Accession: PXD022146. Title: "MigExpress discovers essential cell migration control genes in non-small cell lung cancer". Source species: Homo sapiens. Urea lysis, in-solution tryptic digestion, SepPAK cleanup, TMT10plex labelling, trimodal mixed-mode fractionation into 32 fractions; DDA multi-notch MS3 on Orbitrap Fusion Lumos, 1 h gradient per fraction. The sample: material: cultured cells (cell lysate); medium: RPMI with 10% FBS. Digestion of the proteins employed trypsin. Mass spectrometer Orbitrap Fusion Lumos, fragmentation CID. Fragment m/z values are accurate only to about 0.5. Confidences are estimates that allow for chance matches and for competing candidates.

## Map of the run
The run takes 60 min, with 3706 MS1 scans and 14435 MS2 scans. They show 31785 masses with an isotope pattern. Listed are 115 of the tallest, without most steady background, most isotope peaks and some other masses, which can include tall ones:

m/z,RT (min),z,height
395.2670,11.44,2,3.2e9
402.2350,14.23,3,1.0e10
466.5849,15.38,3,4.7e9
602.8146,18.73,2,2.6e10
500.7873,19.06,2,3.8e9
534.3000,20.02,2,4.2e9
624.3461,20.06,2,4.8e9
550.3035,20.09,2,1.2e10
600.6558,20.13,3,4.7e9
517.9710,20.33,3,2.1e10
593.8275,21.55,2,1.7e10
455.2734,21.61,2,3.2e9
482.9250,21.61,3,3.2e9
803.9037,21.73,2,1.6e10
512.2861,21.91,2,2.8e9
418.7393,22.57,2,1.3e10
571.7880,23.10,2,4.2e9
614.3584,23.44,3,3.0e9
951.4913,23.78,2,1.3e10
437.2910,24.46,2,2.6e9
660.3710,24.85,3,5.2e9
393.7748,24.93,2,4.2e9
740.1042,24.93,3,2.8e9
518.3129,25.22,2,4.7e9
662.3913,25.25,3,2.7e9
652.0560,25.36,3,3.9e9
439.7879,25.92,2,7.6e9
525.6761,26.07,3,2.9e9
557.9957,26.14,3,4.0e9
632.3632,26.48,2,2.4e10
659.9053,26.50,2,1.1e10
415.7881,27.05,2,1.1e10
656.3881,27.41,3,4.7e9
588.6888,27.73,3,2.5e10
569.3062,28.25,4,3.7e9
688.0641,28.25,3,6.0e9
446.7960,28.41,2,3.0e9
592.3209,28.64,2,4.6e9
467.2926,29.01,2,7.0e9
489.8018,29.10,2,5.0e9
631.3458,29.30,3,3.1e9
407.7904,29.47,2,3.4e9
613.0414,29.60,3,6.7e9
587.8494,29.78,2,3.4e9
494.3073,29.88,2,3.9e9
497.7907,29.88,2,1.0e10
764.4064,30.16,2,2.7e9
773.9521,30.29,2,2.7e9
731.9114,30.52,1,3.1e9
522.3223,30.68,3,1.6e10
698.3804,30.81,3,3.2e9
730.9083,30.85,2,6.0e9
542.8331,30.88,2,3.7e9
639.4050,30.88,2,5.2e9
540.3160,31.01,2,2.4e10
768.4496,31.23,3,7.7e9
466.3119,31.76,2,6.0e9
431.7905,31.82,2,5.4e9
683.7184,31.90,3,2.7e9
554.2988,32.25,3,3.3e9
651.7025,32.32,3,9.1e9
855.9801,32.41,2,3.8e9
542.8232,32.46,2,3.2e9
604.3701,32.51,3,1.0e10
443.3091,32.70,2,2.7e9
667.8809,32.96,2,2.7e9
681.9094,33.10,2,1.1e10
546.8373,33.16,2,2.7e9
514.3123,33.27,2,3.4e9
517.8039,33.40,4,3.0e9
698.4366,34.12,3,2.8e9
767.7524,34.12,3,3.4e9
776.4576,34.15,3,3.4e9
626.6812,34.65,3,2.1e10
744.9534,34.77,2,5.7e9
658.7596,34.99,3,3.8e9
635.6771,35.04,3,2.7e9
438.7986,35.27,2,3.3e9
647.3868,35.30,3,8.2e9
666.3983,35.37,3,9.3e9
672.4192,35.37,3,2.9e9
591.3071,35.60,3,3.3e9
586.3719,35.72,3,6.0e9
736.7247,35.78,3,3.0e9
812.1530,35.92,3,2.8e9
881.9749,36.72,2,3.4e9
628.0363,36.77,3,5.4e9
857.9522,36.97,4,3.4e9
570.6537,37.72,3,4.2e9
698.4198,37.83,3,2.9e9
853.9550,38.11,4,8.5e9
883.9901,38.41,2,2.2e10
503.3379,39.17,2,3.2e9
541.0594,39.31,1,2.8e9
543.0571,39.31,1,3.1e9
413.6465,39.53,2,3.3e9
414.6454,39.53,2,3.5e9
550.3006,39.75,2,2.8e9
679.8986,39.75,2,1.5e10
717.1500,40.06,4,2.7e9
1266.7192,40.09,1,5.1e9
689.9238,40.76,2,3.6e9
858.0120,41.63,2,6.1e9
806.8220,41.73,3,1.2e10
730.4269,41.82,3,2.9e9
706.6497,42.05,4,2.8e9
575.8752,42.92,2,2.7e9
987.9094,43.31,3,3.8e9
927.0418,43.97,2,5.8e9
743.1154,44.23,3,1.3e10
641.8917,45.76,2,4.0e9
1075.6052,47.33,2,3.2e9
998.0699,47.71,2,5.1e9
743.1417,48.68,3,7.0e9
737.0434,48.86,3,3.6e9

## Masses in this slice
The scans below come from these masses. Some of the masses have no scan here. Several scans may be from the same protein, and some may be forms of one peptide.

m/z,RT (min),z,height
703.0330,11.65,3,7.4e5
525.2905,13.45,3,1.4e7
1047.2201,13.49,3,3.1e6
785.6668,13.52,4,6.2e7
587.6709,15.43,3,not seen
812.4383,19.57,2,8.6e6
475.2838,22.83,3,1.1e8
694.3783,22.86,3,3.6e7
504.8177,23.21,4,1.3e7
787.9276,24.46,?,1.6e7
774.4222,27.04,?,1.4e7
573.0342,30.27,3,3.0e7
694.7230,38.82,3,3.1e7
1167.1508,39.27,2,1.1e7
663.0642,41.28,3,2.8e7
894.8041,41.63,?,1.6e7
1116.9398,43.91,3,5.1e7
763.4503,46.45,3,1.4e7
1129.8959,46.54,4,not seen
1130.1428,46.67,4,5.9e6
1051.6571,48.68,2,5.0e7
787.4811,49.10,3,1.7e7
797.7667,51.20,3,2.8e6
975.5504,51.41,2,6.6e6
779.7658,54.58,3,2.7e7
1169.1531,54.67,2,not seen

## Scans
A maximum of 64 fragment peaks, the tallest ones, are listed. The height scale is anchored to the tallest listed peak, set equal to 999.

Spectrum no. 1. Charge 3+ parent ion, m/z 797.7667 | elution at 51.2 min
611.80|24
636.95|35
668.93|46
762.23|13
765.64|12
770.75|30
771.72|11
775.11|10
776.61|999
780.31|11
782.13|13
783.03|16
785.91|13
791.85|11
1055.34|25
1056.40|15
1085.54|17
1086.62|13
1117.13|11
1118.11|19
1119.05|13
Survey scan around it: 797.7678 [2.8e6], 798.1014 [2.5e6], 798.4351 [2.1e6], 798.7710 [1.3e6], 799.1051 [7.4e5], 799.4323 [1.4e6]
Labelled peaks: 668.93 is y9²⁺, 1055.34 is b7, 1056.40 is b7 iso1
Interpretation: (+229.16)-SSFIIYDIMNELM(+15.99)GK(+229.16)R
Conf.: 35%
Other contenders: (+229.16)-SSFIIYDIM(+15.99)NELMGK(+229.16)R 25%; another sequence or form 40%
The peaks do not settle the modification site.
From: Small ribosomal subunit protein mS39 (PTCD3, Q96EY7), if the peptide is right

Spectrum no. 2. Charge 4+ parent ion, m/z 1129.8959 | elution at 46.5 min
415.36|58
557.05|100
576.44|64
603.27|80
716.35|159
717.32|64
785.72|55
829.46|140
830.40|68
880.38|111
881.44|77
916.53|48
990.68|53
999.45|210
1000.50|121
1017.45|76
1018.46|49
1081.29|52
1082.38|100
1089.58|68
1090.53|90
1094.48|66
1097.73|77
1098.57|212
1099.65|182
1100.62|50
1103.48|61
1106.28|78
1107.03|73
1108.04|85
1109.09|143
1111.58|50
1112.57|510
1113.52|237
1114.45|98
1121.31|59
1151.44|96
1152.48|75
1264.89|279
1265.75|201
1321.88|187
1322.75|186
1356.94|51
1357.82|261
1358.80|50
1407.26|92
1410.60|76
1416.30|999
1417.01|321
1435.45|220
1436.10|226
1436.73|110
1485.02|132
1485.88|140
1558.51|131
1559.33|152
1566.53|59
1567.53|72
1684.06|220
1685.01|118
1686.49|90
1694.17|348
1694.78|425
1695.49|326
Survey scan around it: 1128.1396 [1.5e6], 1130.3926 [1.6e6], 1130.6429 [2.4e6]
Labelled peaks: 1151.44 is y10, 576.44 is y10²⁺, 1264.89 is y21²⁺, 1321.88 is y22²⁺ +N, 1407.26 is y24²⁺ +VA, 1435.45 is y25²⁺ +G, 1485.02 is y26²⁺ +V, 1566.53 is y27²⁺ +Y, 1694.17 is y30²⁺ +PGT, 603.27 is b4, 716.35 is b5 +L, 829.46 is b6 +I, 916.53 is b7 +S, 1017.45 is b8 +T, 999.45 is b8-H2O, 1112.57 is b9-H2O, 717.32 is b5 iso1, 830.40 is b6 iso1, 1000.50 is b8-H2O iso1, 1018.46 is b8 iso1, 1113.52 is b9-H2O iso1, 1152.48 is y10 iso1
Interpretation: (+229.16)-NSTALISTIPGTYVGVANPVPASLLLNK(+229.16)DPNLGLNRDPR
Conf.: 90%
Other contenders: none
From: BCL-6 corepressor-like protein 1 (BCORL1, Q5H9F3)

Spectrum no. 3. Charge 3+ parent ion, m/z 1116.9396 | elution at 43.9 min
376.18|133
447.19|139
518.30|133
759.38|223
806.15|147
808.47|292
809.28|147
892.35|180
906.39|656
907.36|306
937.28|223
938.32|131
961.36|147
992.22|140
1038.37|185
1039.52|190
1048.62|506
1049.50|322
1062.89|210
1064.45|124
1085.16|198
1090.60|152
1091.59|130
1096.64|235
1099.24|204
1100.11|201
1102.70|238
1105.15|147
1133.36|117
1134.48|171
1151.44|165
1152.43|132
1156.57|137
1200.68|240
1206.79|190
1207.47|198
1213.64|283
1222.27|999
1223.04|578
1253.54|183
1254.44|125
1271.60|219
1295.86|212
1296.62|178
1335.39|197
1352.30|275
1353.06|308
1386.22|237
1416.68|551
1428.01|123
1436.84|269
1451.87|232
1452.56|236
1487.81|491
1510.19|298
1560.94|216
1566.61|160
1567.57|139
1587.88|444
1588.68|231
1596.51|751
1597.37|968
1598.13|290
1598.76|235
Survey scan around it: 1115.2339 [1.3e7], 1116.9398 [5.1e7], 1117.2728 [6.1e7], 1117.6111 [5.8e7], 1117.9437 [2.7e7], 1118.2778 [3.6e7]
Labelled peaks: 376.18 is y1 +K(+229.16), 447.19 is y2 +A, 518.30 is y3 +A, 759.38 is y5 +LQ, 906.39 is y6 +F, 1253.54 is y8 +EW(+31.99), 806.15 is y9²⁺ +K(+229.16), 892.35 is y11²⁺ +TA, 992.22 is y13²⁺ +AE, 1156.57 is y16²⁺ +ITN, 1206.79 is y17²⁺ +T, 1271.60 is y18²⁺ +E, 1335.39 is y19²⁺ +Q, 1386.22 is y20²⁺ +T, 1510.19 is y22²⁺ +FT, 808.47 is b5, 937.28 is b6 +E, 1038.37 is b7 +T, 1151.44 is b8 +I, 1566.61 is b12, 1048.62 is b15²⁺ +TAK(+229.16), 1222.27 is b17²⁺ +EW(+31.99), 1295.86 is b18²⁺ +F, 1352.30 is b19²⁺ +L, 1416.68 is b20²⁺ +Q, 1451.87 is b21²⁺ +A, 809.28 is b5 iso1, 907.36 is y6 iso1, 938.32 is b6 iso1, 1152.43 is b8 iso1, 1254.44 is y8 iso1, 1567.57 is b12 iso1
Interpretation: (+229.16)-TFTTQETITNAETAK(+229.16)EW(+31.99)FLQAAK(+229.16)
Conf.: 85%
Other contenders: another sequence or form 15%
From: Glucose-6-phosphate isomerase (GPI, P06744)

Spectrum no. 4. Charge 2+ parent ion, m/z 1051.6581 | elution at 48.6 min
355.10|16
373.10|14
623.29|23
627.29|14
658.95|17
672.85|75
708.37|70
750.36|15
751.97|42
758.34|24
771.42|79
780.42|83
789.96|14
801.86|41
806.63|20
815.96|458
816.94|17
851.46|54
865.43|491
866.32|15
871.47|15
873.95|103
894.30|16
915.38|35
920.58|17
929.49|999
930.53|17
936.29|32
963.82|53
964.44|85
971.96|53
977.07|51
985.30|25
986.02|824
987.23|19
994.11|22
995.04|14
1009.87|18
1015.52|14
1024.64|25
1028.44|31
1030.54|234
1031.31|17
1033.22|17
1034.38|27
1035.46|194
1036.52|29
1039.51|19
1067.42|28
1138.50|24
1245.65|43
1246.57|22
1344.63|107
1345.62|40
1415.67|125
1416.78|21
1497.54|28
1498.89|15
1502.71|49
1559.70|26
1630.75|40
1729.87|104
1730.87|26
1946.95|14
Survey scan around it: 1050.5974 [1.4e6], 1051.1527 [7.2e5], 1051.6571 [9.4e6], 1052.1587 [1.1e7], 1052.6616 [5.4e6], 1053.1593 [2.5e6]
Labelled peaks: 373.10 is y3 +QLI, 758.34 is y8, 1067.42 is y11 +PLV, 1138.50 is y12 +A, 750.36 is b2 +(+229.16)-YK(+229.16), 851.46 is b3 +T, 964.44 is b4 +I, 1035.46 is b5 +A, 1245.65 is b7 +PL, 1344.63 is b8 +V, 672.85 is b8²⁺, 1415.67 is b9 +A, 708.37 is b9²⁺, 1502.71 is b10 +S, 751.97 is b10²⁺, 1559.70 is b11 +G, 780.42 is b11²⁺, 1630.75 is b12 +A, 815.96 is b12²⁺, 1729.87 is b13 +V, 865.43 is b13²⁺, 929.49 is b14²⁺ +Q, 986.02 is b15²⁺ +L, 1036.52 is b5 iso1, 1246.57 is b7 iso1, 1345.62 is b8 iso1, 1416.78 is b9 iso1, 1730.87 is b13 iso1
Interpretation: (+229.16)-YK(+229.16)TIAPLVASGAVQLI
Conf.: 99%
Other contenders: none
From: DNA replication complex GINS protein SLD5 (GINS4, Q9BRT9)

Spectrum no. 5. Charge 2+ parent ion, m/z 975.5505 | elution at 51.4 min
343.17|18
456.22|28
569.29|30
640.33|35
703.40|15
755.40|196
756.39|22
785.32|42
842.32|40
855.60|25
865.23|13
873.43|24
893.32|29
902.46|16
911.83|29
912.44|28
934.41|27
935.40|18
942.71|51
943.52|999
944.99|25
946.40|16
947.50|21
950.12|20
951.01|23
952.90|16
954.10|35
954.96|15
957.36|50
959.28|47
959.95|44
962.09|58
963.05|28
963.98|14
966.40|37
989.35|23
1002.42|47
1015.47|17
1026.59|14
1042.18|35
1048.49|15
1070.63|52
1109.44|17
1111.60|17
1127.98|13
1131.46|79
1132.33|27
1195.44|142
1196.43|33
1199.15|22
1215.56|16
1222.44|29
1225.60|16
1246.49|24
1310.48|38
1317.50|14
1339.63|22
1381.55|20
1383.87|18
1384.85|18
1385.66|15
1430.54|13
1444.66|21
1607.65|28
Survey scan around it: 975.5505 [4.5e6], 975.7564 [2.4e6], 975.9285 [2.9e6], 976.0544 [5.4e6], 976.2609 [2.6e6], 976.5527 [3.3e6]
Labelled peaks: 1195.44 is y10, 1310.48 is y11 +N(+0.98), 1381.55 is y12 +A, 1607.65 is y14 +LL, 343.17 is b1 +(+229.16)-I, 456.22 is b2 +L, 569.29 is b3 +L, 640.33 is b4 +A, 755.40 is b5 +N(+0.98), 902.46 is b6 +F, 1015.47 is b7 +L, 1444.66 is b11, 966.40 is precursor-H2O²⁺, 756.39 is b5 iso1, 1196.43 is y10 iso1
Interpretation: (+229.16)-ILLAN(+0.98)FLAQTEALM(+15.99)R
Conf.: 99%
Other contenders: none
From: Glucose-6-phosphate isomerase (GPI, P06744)

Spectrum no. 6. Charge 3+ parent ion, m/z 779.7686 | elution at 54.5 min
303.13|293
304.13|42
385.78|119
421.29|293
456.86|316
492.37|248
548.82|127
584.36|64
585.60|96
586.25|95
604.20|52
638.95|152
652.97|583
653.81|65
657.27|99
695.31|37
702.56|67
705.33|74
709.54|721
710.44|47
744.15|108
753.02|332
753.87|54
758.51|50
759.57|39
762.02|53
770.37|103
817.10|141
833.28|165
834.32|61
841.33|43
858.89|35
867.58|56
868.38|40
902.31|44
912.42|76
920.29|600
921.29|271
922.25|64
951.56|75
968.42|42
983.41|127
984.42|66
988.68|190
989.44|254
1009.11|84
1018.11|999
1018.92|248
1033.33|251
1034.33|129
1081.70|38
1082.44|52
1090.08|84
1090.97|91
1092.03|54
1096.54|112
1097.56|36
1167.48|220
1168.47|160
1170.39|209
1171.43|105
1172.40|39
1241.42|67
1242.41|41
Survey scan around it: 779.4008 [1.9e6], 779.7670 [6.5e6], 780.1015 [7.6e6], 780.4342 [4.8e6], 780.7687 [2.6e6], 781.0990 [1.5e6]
Labelled peaks: 303.13 is y2 +QR, 604.20 is y5 +SVD, 705.33 is y6 +T, 833.28 is y8 +GA, 920.29 is y9 +S, 1033.33 is y10 +I, 1170.39 is y11 +H, 585.60 is y11²⁺, 1241.42 is y12 +A, 657.27 is b5, 770.37 is b6 +L, 385.78 is b6²⁺, 841.33 is b7 +A, 421.29 is b7²⁺, 912.42 is b8 +A, 456.86 is b8²⁺, 983.41 is b9 +A, 492.37 is b9²⁺, 1096.54 is b10 +L, 548.82 is b10²⁺, 1167.48 is b11 +A, 652.97 is b12²⁺ +H, 709.54 is b13²⁺ +I, 753.02 is b14²⁺ +S, 817.10 is b16²⁺ +GA, 1018.11 is b20²⁺, 951.56 is b19-H2O²⁺, 1009.11 is b20-H2O²⁺, 834.32 is y8 iso1, 921.29 is y9 iso1, 984.42 is b9 iso1, 1034.33 is y10 iso1, 1097.56 is b10 iso1, 1168.47 is b11 iso1, 1171.43 is y11 iso1, 1242.41 is y12 iso1
Interpretation: (+229.16)-GAVEALAAALAHISGATSVDQR
Conf.: 99%
Other contenders: none
From: Nucleolar RNA helicase 2 (DDX21, Q9NR30)

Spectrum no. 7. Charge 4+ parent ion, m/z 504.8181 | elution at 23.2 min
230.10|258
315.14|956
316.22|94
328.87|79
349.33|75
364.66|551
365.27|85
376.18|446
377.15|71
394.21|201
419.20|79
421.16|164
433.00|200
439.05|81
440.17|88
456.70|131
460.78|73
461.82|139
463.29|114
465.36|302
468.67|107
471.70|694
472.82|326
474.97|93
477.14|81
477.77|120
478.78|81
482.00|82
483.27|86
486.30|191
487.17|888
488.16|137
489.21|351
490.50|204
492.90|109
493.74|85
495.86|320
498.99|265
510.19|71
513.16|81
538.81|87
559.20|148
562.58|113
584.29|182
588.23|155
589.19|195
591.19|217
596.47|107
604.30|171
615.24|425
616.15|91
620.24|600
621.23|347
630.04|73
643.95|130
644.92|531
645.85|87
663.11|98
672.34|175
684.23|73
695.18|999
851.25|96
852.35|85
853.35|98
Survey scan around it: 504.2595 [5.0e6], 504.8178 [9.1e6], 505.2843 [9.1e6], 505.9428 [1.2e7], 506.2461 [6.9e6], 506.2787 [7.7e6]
Labelled peaks: 376.18 is y1 +K(+229.16), 489.21 is y2 +I, 604.30 is y3 +D, 538.81 is y5²⁺ +K(+229.16)D, 588.23 is y6²⁺ +V, 644.92 is y7²⁺ +L, 364.66 is b4²⁺, 421.16 is b5²⁺ +L, 471.70 is b8³⁺ +VK(+229.16)D, 510.19 is b9³⁺ +D, 377.15 is y1 iso1
Interpretation: (+229.16)-VRQDLVK(+229.16)DDIK(+229.16)
Conf.: 99%
Other contenders: none
From: Pyruvate dehydrogenase protein X component, mitochondrial (PDHX, O00330)

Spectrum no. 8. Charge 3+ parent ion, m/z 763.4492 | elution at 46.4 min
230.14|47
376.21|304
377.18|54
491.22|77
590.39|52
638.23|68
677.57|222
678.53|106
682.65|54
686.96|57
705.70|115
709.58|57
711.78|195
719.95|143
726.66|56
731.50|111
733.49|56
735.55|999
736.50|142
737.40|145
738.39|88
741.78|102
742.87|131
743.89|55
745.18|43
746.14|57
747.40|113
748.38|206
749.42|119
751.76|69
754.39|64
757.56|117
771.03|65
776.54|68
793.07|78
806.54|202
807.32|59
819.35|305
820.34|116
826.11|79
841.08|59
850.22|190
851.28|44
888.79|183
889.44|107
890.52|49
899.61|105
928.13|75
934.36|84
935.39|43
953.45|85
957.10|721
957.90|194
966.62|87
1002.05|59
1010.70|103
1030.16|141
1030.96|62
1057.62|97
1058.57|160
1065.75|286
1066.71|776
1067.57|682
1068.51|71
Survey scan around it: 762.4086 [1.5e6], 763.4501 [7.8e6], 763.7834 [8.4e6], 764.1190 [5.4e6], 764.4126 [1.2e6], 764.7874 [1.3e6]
Labelled peaks: 376.21 is y1 +K(+229.16), 590.39 is y3 +VD, 748.38 is y5 +AS, 819.35 is y6 +A, 934.36 is y7 +D, 719.95 is y9²⁺ +FK(+229.16), 776.54 is y10²⁺ +L, 826.11 is y11²⁺ +V, 928.13 is y13²⁺ +GF, 638.23 is b4, 737.40 is b5 +V, 735.55 is b9²⁺, 771.03 is b10²⁺ +A, 806.54 is b11²⁺ +A, 957.10 is b14²⁺ +SVD, 677.57 is y4 or b8²⁺, 850.22 is b12²⁺ or b6, 899.61 is y12²⁺ or b13²⁺, 757.56 is precursor-H2O³⁺, 377.18 is y1 iso1, 738.39 is b5 iso1, 749.42 is y5 iso1, 820.34 is y6 iso1, 935.39 is y7 iso1
Interpretation: (+229.16)-GFGFVLFK(+229.16)DAASVDK(+229.16)
Conf.: 99%
Other contenders: none
From: Heterogeneous nuclear ribonucleoprotein D-like (HNRNPDL, O14979)

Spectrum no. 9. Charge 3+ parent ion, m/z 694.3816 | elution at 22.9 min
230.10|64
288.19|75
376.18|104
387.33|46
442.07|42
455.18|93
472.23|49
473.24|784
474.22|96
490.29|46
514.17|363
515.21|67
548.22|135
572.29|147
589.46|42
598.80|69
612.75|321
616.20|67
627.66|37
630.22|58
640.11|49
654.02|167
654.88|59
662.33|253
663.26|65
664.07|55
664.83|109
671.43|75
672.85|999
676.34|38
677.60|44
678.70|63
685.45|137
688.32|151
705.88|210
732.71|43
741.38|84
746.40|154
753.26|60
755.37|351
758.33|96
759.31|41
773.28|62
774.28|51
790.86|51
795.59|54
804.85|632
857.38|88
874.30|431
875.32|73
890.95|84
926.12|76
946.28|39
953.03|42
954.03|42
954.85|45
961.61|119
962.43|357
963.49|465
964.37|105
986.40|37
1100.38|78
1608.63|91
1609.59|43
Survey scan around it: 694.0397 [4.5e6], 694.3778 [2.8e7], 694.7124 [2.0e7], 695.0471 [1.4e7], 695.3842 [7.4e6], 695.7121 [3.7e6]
Labelled peaks: 376.18 is y1 +K(+229.16), 473.24 is y2 +P, 572.29 is y3 +V, 671.43 is y4 +V, 758.33 is y5 +S, 857.38 is y6 +V, 986.40 is y7 +E, 664.83 is y10²⁺ +RGE, 890.95 is y13²⁺ +C(+57.02)YE, 753.26 is b4, 548.22 is b7²⁺ +RGE, 612.75 is b8²⁺ +E, 662.33 is b9²⁺ +V, 705.88 is b10²⁺ +S, 755.37 is b11²⁺ +V, 1608.63 is b12 +V, 804.85 is b12²⁺, 741.38 is y5-NH3, 746.40 is b11-H2O²⁺, 455.18 is y2-H2O or b5²⁺, 688.32 is precursor-H2O³⁺, 474.22 is y2 iso1, 759.31 is y5 iso1, 1609.59 is b12 iso1
Interpretation: (+229.16)-AC(+57.02)YERGEEVSVVPK(+229.16)
Conf.: 90%
Other contenders: none
From: Zinc finger FYVE domain-containing protein 1 (ZFYVE1, Q9HBF4)

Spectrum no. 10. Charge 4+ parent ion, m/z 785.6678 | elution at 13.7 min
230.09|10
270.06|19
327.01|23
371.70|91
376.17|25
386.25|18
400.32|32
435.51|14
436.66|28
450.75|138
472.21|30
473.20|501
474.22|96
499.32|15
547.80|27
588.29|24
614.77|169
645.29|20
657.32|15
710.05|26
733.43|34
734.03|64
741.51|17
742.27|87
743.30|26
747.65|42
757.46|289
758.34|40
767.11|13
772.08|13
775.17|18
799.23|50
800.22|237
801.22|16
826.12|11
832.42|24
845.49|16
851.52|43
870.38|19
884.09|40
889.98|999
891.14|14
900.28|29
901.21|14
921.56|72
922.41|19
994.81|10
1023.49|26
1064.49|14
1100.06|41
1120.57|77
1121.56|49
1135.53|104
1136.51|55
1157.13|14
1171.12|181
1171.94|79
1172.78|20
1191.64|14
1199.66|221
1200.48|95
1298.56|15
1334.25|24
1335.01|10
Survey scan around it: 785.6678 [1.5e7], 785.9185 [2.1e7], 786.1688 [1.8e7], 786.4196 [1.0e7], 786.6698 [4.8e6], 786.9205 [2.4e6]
Labelled peaks: 376.17 is y1 +K(+229.16), 473.20 is y2 +P, 588.29 is y3 +D, 742.27 is y5 +PG, 371.70 is y5²⁺, 799.23 is y6 +G, 400.32 is y6²⁺, 1023.49 is y19²⁺, 1120.57 is y21²⁺ +PP, 900.28 is b5, 450.75 is b5²⁺, 547.80 is b7²⁺ +PP, 921.56 is b14²⁺, 614.77 is b14³⁺, 1100.06 is b18²⁺, 1135.53 is b19²⁺ +A, 757.46 is b19³⁺, 1171.12 is b20²⁺ +A, 1199.66 is b21²⁺ +G, 800.22 is b21³⁺, 1334.25 is b24²⁺ +PGD, 889.98 is b24³⁺, 474.22 is y2 iso1, 743.30 is y5 iso1, 901.21 is b5 iso1
Interpretation: (+229.16)-QRQEEPPPGPQRPDQSAAAAGPGDPK(+229.16)
Conf.: 99%
Other contenders: none
From: Telomerase RNA component interacting RNase (TRIR, Q9BQ61)

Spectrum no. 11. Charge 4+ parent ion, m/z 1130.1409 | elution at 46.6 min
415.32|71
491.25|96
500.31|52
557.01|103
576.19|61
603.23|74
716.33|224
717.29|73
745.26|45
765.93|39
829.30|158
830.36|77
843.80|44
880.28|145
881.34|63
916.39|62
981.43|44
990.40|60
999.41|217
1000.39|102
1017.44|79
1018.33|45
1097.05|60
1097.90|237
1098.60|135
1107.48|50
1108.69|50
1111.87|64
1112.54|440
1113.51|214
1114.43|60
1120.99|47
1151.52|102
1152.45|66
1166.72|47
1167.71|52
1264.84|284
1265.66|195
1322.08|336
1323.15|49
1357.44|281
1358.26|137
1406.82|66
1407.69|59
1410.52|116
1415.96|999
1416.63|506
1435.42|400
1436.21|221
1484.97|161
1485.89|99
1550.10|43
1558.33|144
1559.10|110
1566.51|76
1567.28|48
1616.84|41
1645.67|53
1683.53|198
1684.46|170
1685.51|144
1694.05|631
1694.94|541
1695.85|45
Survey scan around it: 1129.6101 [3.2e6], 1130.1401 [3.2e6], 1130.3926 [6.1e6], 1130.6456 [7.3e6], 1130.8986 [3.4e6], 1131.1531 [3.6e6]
Labelled peaks: 1151.52 is y10, 1166.72 is y19²⁺, 1264.84 is y21²⁺ +PV, 1322.08 is y22²⁺ +N, 1357.44 is y23²⁺ +A, 1406.82 is y24²⁺ +V, 1435.42 is y25²⁺ +G, 1484.97 is y26²⁺ +V, 990.40 is y26³⁺, 1566.51 is y27²⁺ +Y, 1645.67 is y29²⁺ +GT, 1694.05 is y30²⁺ +P, 603.23 is b4, 716.33 is b5 +L, 829.30 is b6 +I, 916.39 is b7 +S, 1017.44 is b8 +T, 1683.53 is b29²⁺, 1415.96 is b37³⁺, 1112.54 is b9-H2O, 717.29 is b5 iso1, 830.36 is b6 iso1, 1018.33 is b8 iso1, 1113.51 is b9-H2O iso1, 1152.45 is y10 iso1
Interpretation: (+229.16)-NSTALISTIPGTYVGVANPVPASLLLNK(+229.16)DPNLGLNRDPR as its M+1 isotope
Conf.: 90%
Other contenders: none
From: BCL-6 corepressor-like protein 1 (BCORL1, Q5H9F3)

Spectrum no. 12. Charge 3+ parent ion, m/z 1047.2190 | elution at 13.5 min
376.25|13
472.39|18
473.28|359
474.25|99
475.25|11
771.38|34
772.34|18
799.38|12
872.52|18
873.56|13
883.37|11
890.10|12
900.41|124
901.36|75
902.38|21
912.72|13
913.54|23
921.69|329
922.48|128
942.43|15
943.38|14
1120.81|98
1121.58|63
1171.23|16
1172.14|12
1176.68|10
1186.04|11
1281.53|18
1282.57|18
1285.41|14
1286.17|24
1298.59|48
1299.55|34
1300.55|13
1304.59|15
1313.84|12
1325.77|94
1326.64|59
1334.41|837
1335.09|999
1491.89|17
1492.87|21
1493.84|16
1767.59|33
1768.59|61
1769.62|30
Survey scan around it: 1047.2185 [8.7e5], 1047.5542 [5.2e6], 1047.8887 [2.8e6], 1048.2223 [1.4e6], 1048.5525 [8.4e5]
Same neutral mass as scan 10, in a different charge state and at about the same time. Shared peaks include scan 10's b5, b14²⁺, b24²⁺, y2 and y21²⁺.
Labelled peaks: 473.28 is y2 +PK(+229.16), 1298.59 is y12, 1120.81 is y21²⁺, 771.38 is b4, 900.41 is b5 +E, 921.69 is b14²⁺, 1334.41 is b24²⁺, 1492.87 is y14-H2O, 474.25 is y2 iso1, 772.34 is b4 iso1, 901.36 is b5 iso1, 1299.55 is y12 iso1, 1493.84 is y14-H2O iso1
Interpretation: (+229.16)-QRQEEPPPGPQRPDQSAAAAGPGDPK(+229.16)
Conf.: 90%
Other contenders: none
From: Telomerase RNA component interacting RNase (TRIR, Q9BQ61)

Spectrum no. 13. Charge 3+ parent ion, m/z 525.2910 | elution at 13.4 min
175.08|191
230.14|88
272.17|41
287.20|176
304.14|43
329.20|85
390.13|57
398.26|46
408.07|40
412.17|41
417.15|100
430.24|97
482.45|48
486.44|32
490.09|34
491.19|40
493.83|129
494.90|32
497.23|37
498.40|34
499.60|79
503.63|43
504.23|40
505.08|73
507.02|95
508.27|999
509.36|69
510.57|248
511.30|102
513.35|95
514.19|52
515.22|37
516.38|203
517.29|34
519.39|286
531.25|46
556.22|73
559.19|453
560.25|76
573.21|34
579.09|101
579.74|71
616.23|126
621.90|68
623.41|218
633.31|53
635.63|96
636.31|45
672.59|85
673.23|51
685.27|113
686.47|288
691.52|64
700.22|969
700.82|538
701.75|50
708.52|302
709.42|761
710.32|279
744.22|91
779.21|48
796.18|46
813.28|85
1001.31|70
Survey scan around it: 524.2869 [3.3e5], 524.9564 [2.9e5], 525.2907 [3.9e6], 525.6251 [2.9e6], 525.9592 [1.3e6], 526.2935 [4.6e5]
Labelled peaks: 175.08 is y1 +R, 304.14 is y2 +E, 417.15 is y3 +L, 573.21 is y4 +R, 287.20 is y4²⁺, 508.27 is y8²⁺, 623.41 is y10²⁺ +TE, 329.20 is b1 +(+229.16)-V, 430.24 is b2 +T, 559.19 is b3 +E, 616.23 is b4 +G, 744.22 is b5 +Q, 1001.31 is b7 +QE, 579.09 is b8²⁺ +R, 635.63 is b9²⁺ +L, 700.22 is b10²⁺ +E, 556.22 is y4-NH3, 685.27 is y5-NH3, 412.17 is b2-H2O, 531.25 is a3, 519.39 is precursor-H2O³⁺, 560.25 is b3 iso1
Interpretation: (+229.16)-VTEGQQERLER
Conf.: 99%
Other contenders: none
From: Transcription intermediary factor 1-beta (TRIM28, Q13263)

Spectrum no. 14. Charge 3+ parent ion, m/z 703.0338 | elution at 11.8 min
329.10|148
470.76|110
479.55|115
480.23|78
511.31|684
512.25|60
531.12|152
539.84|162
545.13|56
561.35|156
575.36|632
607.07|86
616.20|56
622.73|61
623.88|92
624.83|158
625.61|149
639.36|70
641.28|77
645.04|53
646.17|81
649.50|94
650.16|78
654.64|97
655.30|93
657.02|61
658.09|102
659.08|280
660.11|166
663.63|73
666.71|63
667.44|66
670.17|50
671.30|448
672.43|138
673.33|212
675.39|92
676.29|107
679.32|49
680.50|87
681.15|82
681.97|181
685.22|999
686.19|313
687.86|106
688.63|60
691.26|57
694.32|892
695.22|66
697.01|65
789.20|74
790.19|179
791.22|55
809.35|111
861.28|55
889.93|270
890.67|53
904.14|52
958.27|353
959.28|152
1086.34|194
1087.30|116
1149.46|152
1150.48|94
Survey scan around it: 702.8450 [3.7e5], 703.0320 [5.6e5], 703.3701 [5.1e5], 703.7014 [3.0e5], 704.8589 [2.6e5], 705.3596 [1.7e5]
Labelled peaks: 329.10 is y3 +PGR, 545.13 is y5 +SE, 646.17 is y6 +T, 790.19 is y8 +SG, 958.27 is y10 +PA, 479.55 is y10²⁺, 1086.34 is y12 +GA, 685.22 is y15²⁺ +APD, 809.35 is b6, 511.31 is b8²⁺ +PD, 539.84 is b9²⁺ +G, 1149.46 is b10 +A, 575.36 is b10²⁺, 623.88 is b11²⁺ +P, 659.08 is b12²⁺ +A, 889.93 is b17²⁺, 470.76 is y10-H2O²⁺, 676.29 is y15-H2O²⁺, 694.32 is b13-NH3²⁺ or b13-H2O²⁺, 959.28 is y10 iso1, 1087.30 is y12 iso1, 1150.48 is b10 iso1
Interpretation: (+229.16)-RPSPAAPDGAPASGTSEPGR
Conf.: 99%
Other contenders: none
From: Matrilin-3 (MATN3, O15232)

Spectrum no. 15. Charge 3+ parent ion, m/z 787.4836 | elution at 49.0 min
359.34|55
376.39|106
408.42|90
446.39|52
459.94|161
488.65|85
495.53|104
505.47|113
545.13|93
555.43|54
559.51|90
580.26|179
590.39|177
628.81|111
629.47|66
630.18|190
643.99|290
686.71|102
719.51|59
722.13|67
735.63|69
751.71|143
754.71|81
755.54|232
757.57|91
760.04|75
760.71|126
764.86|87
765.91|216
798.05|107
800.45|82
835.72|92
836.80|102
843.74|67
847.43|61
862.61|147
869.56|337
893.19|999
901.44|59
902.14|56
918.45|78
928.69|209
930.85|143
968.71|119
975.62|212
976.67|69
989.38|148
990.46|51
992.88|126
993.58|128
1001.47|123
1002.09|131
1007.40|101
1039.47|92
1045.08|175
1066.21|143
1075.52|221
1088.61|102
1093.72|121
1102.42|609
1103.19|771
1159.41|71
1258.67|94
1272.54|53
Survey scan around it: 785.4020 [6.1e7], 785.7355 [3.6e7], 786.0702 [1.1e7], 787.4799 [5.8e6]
Labelled peaks: 376.39 is y1 +K(+229.16), 862.61 is y3 +K(+229.16)E, 975.62 is y4 +L, 1088.61 is y5 +I, 1258.67 is y7 +GL, 630.18 is y7²⁺, 686.71 is y8²⁺ +L, 722.13 is y9²⁺ +A, 757.57 is y10²⁺ +A, 1002.09 is y14²⁺, 446.39 is b2 +(+229.16)-ES, 719.51 is b4 +LC(+57.02), 847.43 is b5 +Q, 918.45 is b6 +A, 989.38 is b7 +A, 495.53 is b7²⁺, 1102.42 is b8 +L, 1159.41 is b9 +G, 580.26 is b9²⁺, 1272.54 is b10 +L, 928.69 is b13²⁺ +ILK(+229.16), 505.47 is y10³⁺ or y2, 976.67 is y4 iso1, 990.46 is b7 iso1
Interpretation: (+229.16)-ESLC(+57.02)QAALGLILK(+229.16)EK(+229.16)
Conf.: 99%
Other contenders: none
From: Methylcrotonoyl-CoA carboxylase subunit alpha, mitochondrial (MCCC1, Q96RQ3)

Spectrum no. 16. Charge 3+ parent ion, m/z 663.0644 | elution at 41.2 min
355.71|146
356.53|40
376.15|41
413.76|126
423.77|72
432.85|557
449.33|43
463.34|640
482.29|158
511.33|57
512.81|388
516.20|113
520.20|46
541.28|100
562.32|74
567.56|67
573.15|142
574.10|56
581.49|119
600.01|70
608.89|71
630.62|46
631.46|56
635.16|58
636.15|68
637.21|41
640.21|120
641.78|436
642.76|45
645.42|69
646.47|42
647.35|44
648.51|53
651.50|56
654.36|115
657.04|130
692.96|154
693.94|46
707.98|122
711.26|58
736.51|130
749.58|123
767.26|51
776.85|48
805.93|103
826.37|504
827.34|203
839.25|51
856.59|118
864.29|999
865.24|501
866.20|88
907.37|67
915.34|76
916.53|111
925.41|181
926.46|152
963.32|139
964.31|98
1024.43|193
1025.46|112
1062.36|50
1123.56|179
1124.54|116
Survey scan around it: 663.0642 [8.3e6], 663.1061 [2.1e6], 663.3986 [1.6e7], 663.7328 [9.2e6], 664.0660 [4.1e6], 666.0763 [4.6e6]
Labelled peaks: 516.20 is y4, 573.15 is y5 +G, 355.71 is y6²⁺ +H, 767.26 is y7 +G, 864.29 is y8 +P, 432.85 is y8²⁺, 963.32 is y9 +V, 482.29 is y9²⁺, 1062.36 is y10 +V, 581.49 is y11²⁺ +V, 541.28 is b3 +(+229.16)-VLV, 640.21 is b4 +V, 711.26 is b5 +A, 826.37 is b6 +D, 413.76 is b6²⁺, 925.41 is b7 +V, 463.34 is b7²⁺, 1024.43 is b8 +V, 512.81 is b8²⁺, 1123.56 is b9 +V, 562.32 is b9²⁺, 707.98 is b12²⁺ +PGH, 736.51 is b13²⁺ +G, 657.04 is precursor-H2O³⁺, 574.10 is y5 iso1, 827.34 is b6 iso1, 865.24 is y8 iso1, 964.31 is y9 iso1, 1025.46 is b8 iso1, 1124.54 is b9 iso1
Interpretation: (+229.16)-VLVVADVVVPGHGPPFR
Conf.: 99%
Other contenders: none
From: Metallo-beta-lactamase domain-containing protein 1 (MBLAC1, A4D2B0)

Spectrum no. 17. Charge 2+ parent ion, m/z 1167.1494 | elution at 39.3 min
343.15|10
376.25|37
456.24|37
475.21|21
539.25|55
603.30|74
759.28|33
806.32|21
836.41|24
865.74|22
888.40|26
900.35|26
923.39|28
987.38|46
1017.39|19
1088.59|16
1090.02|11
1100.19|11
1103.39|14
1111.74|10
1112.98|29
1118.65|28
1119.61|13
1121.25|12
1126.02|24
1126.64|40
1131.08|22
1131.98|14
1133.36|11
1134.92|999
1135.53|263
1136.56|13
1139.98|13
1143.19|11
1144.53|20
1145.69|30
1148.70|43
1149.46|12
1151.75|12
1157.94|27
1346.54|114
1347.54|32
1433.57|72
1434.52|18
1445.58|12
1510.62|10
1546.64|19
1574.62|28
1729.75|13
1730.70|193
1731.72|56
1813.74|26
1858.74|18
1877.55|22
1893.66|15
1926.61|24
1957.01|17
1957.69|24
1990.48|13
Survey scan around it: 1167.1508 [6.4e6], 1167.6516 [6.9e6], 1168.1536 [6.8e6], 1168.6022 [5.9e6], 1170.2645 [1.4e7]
Labelled peaks: 376.25 is y1 +K(+229.16), 475.21 is y2 +V, 888.40 is y6, 1017.39 is y7 +E, 1346.54 is y10 +PTM, 1433.57 is y11 +S, 1730.70 is y14 +PSL, 865.74 is y14²⁺, 456.24 is b2 +(+229.16)-IL, 603.30 is b3 +M(+15.99), 900.35 is b6 +PSL, 987.38 is b7 +S, 1445.58 is b11, 1574.62 is b12 +E, 1858.74 is b15 +GNI, 1157.94 is precursor-H2O²⁺, 1347.54 is y10 iso1, 1434.52 is y11 iso1, 1731.72 is y14 iso1
Interpretation: (+229.16)-ILM(+15.99)PSLSPTMEEGNIVK(+229.16)
Conf.: 99%
Other contenders: none
From: Pyruvate dehydrogenase protein X component, mitochondrial (PDHX, O00330)

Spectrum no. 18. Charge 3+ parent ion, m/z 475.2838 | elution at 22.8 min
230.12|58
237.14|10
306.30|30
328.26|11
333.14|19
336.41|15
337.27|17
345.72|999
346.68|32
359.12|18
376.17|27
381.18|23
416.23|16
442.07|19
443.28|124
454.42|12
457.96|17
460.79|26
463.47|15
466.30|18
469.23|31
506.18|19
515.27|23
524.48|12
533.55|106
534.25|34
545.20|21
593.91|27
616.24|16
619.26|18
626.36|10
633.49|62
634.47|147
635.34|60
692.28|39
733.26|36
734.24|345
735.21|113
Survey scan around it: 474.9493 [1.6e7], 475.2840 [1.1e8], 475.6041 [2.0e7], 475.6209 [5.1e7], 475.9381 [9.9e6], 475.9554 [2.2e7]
Labelled peaks: 376.17 is y1 +K(+229.16), 633.49 is y3 +TR, 345.72 is y4²⁺ +G, 533.55 is y7²⁺ +FLD, 734.24 is b4, 515.27 is y2-NH3, 735.21 is b4 iso1
Interpretation: (+229.16)-EFLDGTRK(+229.16)
Conf.: 98%
Other contenders: none
From: Protein PML (PML, P29590)

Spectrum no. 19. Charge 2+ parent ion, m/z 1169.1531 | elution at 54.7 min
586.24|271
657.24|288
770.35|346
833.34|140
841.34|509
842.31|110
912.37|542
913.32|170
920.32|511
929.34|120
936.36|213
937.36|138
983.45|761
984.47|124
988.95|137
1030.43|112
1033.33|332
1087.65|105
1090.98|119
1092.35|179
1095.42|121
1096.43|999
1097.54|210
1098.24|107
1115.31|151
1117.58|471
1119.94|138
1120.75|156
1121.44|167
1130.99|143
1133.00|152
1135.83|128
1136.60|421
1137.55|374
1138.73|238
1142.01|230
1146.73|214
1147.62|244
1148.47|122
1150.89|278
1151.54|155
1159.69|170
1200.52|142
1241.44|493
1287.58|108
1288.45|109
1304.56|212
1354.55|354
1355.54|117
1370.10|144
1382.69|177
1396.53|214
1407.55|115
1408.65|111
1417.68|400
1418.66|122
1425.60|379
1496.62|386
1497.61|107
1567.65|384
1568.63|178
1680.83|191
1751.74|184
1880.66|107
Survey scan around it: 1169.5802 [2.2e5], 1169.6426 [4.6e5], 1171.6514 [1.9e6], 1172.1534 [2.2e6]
The same neutral mass as scan 6, in a different charge state and at about the same time. Shared peaks include scan 6's b7, b8, b9, b10, y8, y9, y10 and y12.
Labelled peaks: 833.34 is y8, 920.32 is y9 +S, 1033.33 is y10 +I, 1241.44 is y12 +AH, 1354.55 is y13 +L, 1425.60 is y14 +A, 1496.62 is y15 +A, 1567.65 is y16 +A, 1680.83 is y17 +L, 1751.74 is y18 +A, 586.24 is b4, 657.24 is b5 +A, 770.35 is b6 +L, 841.34 is b7 +A, 912.37 is b8 +A, 983.45 is b9 +A, 1096.43 is b10 +L, 1304.56 is b12 +AH, 1417.68 is b13 +I, 1407.55 is y14-H2O, 842.31 is b7 iso1, 913.32 is b8 iso1, 984.47 is b9 iso1, 1097.54 is b10 iso1, 1355.54 is y13 iso1, 1408.65 is y14-H2O iso1, 1418.66 is b13 iso1, 1497.61 is y15 iso1, 1568.63 is y16 iso1
Interpretation: (+229.16)-GAVEALAAALAHISGATSVDQR
Conf.: 90%
Other contenders: none
From: Nucleolar RNA helicase 2 (DDX21, Q9NR30)

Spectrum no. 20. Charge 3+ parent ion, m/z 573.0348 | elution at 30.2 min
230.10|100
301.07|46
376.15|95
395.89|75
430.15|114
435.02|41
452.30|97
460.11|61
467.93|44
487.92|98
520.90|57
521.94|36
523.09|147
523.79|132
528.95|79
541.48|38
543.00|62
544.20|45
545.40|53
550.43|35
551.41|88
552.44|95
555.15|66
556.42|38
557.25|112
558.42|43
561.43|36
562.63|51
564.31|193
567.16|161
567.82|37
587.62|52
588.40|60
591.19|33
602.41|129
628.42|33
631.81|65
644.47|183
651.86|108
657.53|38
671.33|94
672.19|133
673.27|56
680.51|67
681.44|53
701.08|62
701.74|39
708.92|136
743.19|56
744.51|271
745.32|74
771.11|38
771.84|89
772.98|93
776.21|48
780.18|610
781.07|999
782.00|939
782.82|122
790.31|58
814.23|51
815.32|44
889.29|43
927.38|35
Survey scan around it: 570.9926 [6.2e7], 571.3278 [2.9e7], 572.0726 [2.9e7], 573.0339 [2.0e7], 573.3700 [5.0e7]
Labelled peaks: 376.15 is y1 +K(+229.16), 790.31 is y3 +GK(+229.16), 452.30 is y4²⁺ +L, 487.92 is y5²⁺ +A, 523.09 is y6²⁺ +A, 644.47 is y8²⁺ +LE, 708.92 is y9²⁺ +E, 301.07 is b1 +(+229.16)-A, 430.15 is b2 +E, 672.19 is b4 +LE, 743.19 is b5 +A, 814.23 is b6 +A, 927.38 is b7 +L, 671.33 is b9²⁺ +GK(+229.16), 567.16 is precursor-H2O³⁺, 673.27 is b4 iso1
Interpretation: (+229.16)-AELEAALGK(+229.16)K(+229.16)
Conf.: 99%
Other contenders: none
From: Vacuolar ATPase assembly protein VMA12 (VMA12, Q8N511)

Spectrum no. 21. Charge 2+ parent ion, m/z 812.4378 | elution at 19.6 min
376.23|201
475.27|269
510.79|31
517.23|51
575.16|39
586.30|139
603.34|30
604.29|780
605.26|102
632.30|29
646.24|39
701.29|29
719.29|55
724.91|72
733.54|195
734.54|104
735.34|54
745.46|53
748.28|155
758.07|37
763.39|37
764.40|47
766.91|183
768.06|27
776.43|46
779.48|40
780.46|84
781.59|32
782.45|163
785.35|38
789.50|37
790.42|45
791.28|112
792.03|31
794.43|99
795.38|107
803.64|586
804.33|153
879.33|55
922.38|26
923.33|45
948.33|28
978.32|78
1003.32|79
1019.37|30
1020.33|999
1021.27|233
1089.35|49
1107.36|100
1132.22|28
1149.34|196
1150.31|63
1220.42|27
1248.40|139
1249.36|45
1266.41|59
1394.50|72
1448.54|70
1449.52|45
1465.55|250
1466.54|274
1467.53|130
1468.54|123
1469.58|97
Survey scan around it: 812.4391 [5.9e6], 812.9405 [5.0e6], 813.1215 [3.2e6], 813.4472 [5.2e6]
Labelled peaks: 376.23 is y1 +K(+229.16), 475.27 is y2 +V, 604.29 is y3 +E, 719.29 is y4 +D, 879.33 is y5 +C(+57.02), 978.32 is y6 +V, 1107.36 is y7 +E, 632.30 is y8²⁺ +R, 517.23 is b2 +(+229.16)-MR, 646.24 is b3 +E, 745.46 is b4 +V, 1020.33 is b6 +C(+57.02)D, 1149.34 is b7 +E, 1248.40 is b8 +V, 586.30 is y3-H2O, 701.29 is y4-H2O, 1089.35 is y7-H2O, 1003.32 is b6-NH3, 1132.22 is b7-NH3, 1220.42 is a8, 803.64 is precursor-H2O²⁺, 804.33 is precursor-NH3²⁺, 605.26 is y3 iso1, 1021.27 is b6 iso1, 1150.31 is b7 iso1, 1249.36 is b8 iso1
Interpretation: (+229.16)-MREVC(+57.02)DEVK(+229.16)
Conf.: 99%
Other contenders: none
From: Serine hydroxymethyltransferase, mitochondrial (SHMT2, P34897)

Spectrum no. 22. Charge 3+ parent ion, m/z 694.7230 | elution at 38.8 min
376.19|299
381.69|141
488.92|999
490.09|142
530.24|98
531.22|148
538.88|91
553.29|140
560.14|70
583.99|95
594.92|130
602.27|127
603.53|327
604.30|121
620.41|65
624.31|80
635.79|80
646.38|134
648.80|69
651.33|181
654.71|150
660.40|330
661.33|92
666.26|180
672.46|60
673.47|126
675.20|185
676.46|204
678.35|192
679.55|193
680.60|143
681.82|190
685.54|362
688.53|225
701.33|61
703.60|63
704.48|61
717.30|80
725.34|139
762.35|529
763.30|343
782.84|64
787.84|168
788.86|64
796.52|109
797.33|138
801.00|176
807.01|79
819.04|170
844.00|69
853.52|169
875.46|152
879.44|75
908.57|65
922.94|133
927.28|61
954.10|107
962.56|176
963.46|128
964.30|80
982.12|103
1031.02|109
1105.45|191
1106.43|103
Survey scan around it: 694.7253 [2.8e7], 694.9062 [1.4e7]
Labelled peaks: 376.19 is y1 +K(+229.16), 797.33 is y11²⁺, 853.52 is y12²⁺ +L, 676.46 is b3 +(+229.16)-FLW, 651.33 is b9-H2O²⁺ or y9-H2O²⁺, 660.40 is y9²⁺ or b9²⁺
Interpretation: (+229.16)-FLWSLPAC(+57.02)DHLHK(+229.16)
Conf.: 35%
Other contenders: (+229.16)-M(+15.99)ENESQSK(+229.16)NALK(+229.16) 5%; (+229.16)-FNRDVDETISWIK(+229.16) as its M+1 isotope 5%; another sequence or form 55%
The evidence is split between these peptides.
From: Homeobox protein SIX1 (SIX1, Q15475), if the peptide is right

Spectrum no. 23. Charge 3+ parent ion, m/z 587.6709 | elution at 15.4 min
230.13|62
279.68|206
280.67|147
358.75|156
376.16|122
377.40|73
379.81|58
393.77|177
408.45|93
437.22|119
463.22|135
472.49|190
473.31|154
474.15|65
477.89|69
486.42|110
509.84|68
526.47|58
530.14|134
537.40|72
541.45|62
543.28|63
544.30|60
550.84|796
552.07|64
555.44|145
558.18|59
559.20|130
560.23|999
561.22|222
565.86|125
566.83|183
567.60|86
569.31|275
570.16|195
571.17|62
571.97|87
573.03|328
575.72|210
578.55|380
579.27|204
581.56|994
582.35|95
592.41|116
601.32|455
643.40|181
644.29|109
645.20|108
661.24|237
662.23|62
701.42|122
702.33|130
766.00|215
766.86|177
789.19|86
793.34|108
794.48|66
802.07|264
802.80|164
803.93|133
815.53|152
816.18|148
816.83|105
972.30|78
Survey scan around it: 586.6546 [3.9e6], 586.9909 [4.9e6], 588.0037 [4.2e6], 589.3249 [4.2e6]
Labelled peaks: 376.16 is y1 +K(+229.16), 463.22 is y2 +S, 560.23 is y3 +P, 661.24 is y4 +T, 558.18 is b3 +(+229.16)-GRD, 279.68 is b3²⁺, 393.77 is b5²⁺ +VE, 437.22 is b6²⁺ +S, 550.84 is b8²⁺ +VQ, 601.32 is b9²⁺ +T, 543.28 is y3-NH3, 643.40 is y4-H2O, 477.89 is b7-H2O²⁺, 581.56 is precursor-H2O³⁺, 561.22 is y3 iso1, 662.23 is y4 iso1
Interpretation: (+229.16)-GRDVESVQTPSK(+229.16)
Conf.: 99%
Other contenders: none
From: Proliferation marker protein Ki-67 (MKI67, P46013)

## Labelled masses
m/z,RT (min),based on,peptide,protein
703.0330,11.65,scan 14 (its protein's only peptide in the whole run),(+229.16)-RPSPAAPDGAPASGTSEPGR,MATN3 (rests on one peptide)
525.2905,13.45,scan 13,(+229.16)-VTEGQQERLER,TRIM28
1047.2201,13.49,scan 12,(+229.16)-QRQEEPPPGPQRPDQSAAAAGPGDPK(+229.16),TRIR
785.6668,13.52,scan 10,(+229.16)-QRQEEPPPGPQRPDQSAAAAGPGDPK(+229.16),TRIR
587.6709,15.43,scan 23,(+229.16)-GRDVESVQTPSK(+229.16),MKI67
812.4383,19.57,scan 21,(+229.16)-MREVC(+57.02)DEVK(+229.16),SHMT2
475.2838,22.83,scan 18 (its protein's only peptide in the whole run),(+229.16)-EFLDGTRK(+229.16),PML (rests on one peptide)
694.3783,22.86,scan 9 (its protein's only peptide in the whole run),(+229.16)-AC(+57.02)YERGEEVSVVPK(+229.16),ZFYVE1 (rests on one peptide)
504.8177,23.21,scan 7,(+229.16)-VRQDLVK(+229.16)DDIK(+229.16),PDHX
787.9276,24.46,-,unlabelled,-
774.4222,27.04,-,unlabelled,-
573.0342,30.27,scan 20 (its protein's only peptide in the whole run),(+229.16)-AELEAALGK(+229.16)K(+229.16),VMA12 (rests on one peptide)
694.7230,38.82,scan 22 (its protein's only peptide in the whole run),(+229.16)-FLWSLPAC(+57.02)DHLHK(+229.16) (only a guess),"SIX1, if the peptide is right (rests on one peptide)"
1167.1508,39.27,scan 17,(+229.16)-ILM(+15.99)PSLSPTMEEGNIVK(+229.16),PDHX
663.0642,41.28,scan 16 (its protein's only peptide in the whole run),(+229.16)-VLVVADVVVPGHGPPFR,MBLAC1 (rests on one peptide)
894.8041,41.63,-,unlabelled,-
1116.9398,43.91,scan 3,(+229.16)-TFTTQETITNAETAK(+229.16)EW(+31.99)FLQAAK(+229.16),GPI
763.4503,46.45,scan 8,(+229.16)-GFGFVLFK(+229.16)DAASVDK(+229.16),HNRNPDL
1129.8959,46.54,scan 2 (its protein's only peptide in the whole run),(+229.16)-NSTALISTIPGTYVGVANPVPASLLLNK(+229.16)DPNLGLNRDPR,BCORL1 (rests on one peptide)
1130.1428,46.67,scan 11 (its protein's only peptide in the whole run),(+229.16)-NSTALISTIPGTYVGVANPVPASLLLNK(+229.16)DPNLGLNRDPR as its M+1 isotope,BCORL1 (rests on one peptide)
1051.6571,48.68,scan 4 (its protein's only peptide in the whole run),(+229.16)-YK(+229.16)TIAPLVASGAVQLI,GINS4 (rests on one peptide)
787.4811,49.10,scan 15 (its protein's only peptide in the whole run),(+229.16)-ESLC(+57.02)QAALGLILK(+229.16)EK(+229.16),MCCC1 (rests on one peptide)
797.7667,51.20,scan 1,(+229.16)-SSFIIYDIMNELM(+15.99)GK(+229.16)R (only a guess),"PTCD3, if the peptide is right"
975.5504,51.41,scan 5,(+229.16)-ILLAN(+0.98)FLAQTEALM(+15.99)R,GPI
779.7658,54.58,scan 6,(+229.16)-GAVEALAAALAHISGATSVDQR,DDX21
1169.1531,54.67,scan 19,(+229.16)-GAVEALAAALAHISGATSVDQR,DDX21

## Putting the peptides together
- Scans 3 and 5: 2 peptides of Glucose-6-phosphate isomerase (GPI, P06744). These scans cover residues 212-234 and 424-438 of its 558 residues.
- Scans 7 and 17: 2 peptides of Pyruvate dehydrogenase protein X component, mitochondrial (PDHX, O00330). These scans cover residues 59-75 and 315-325 of its 501 residues.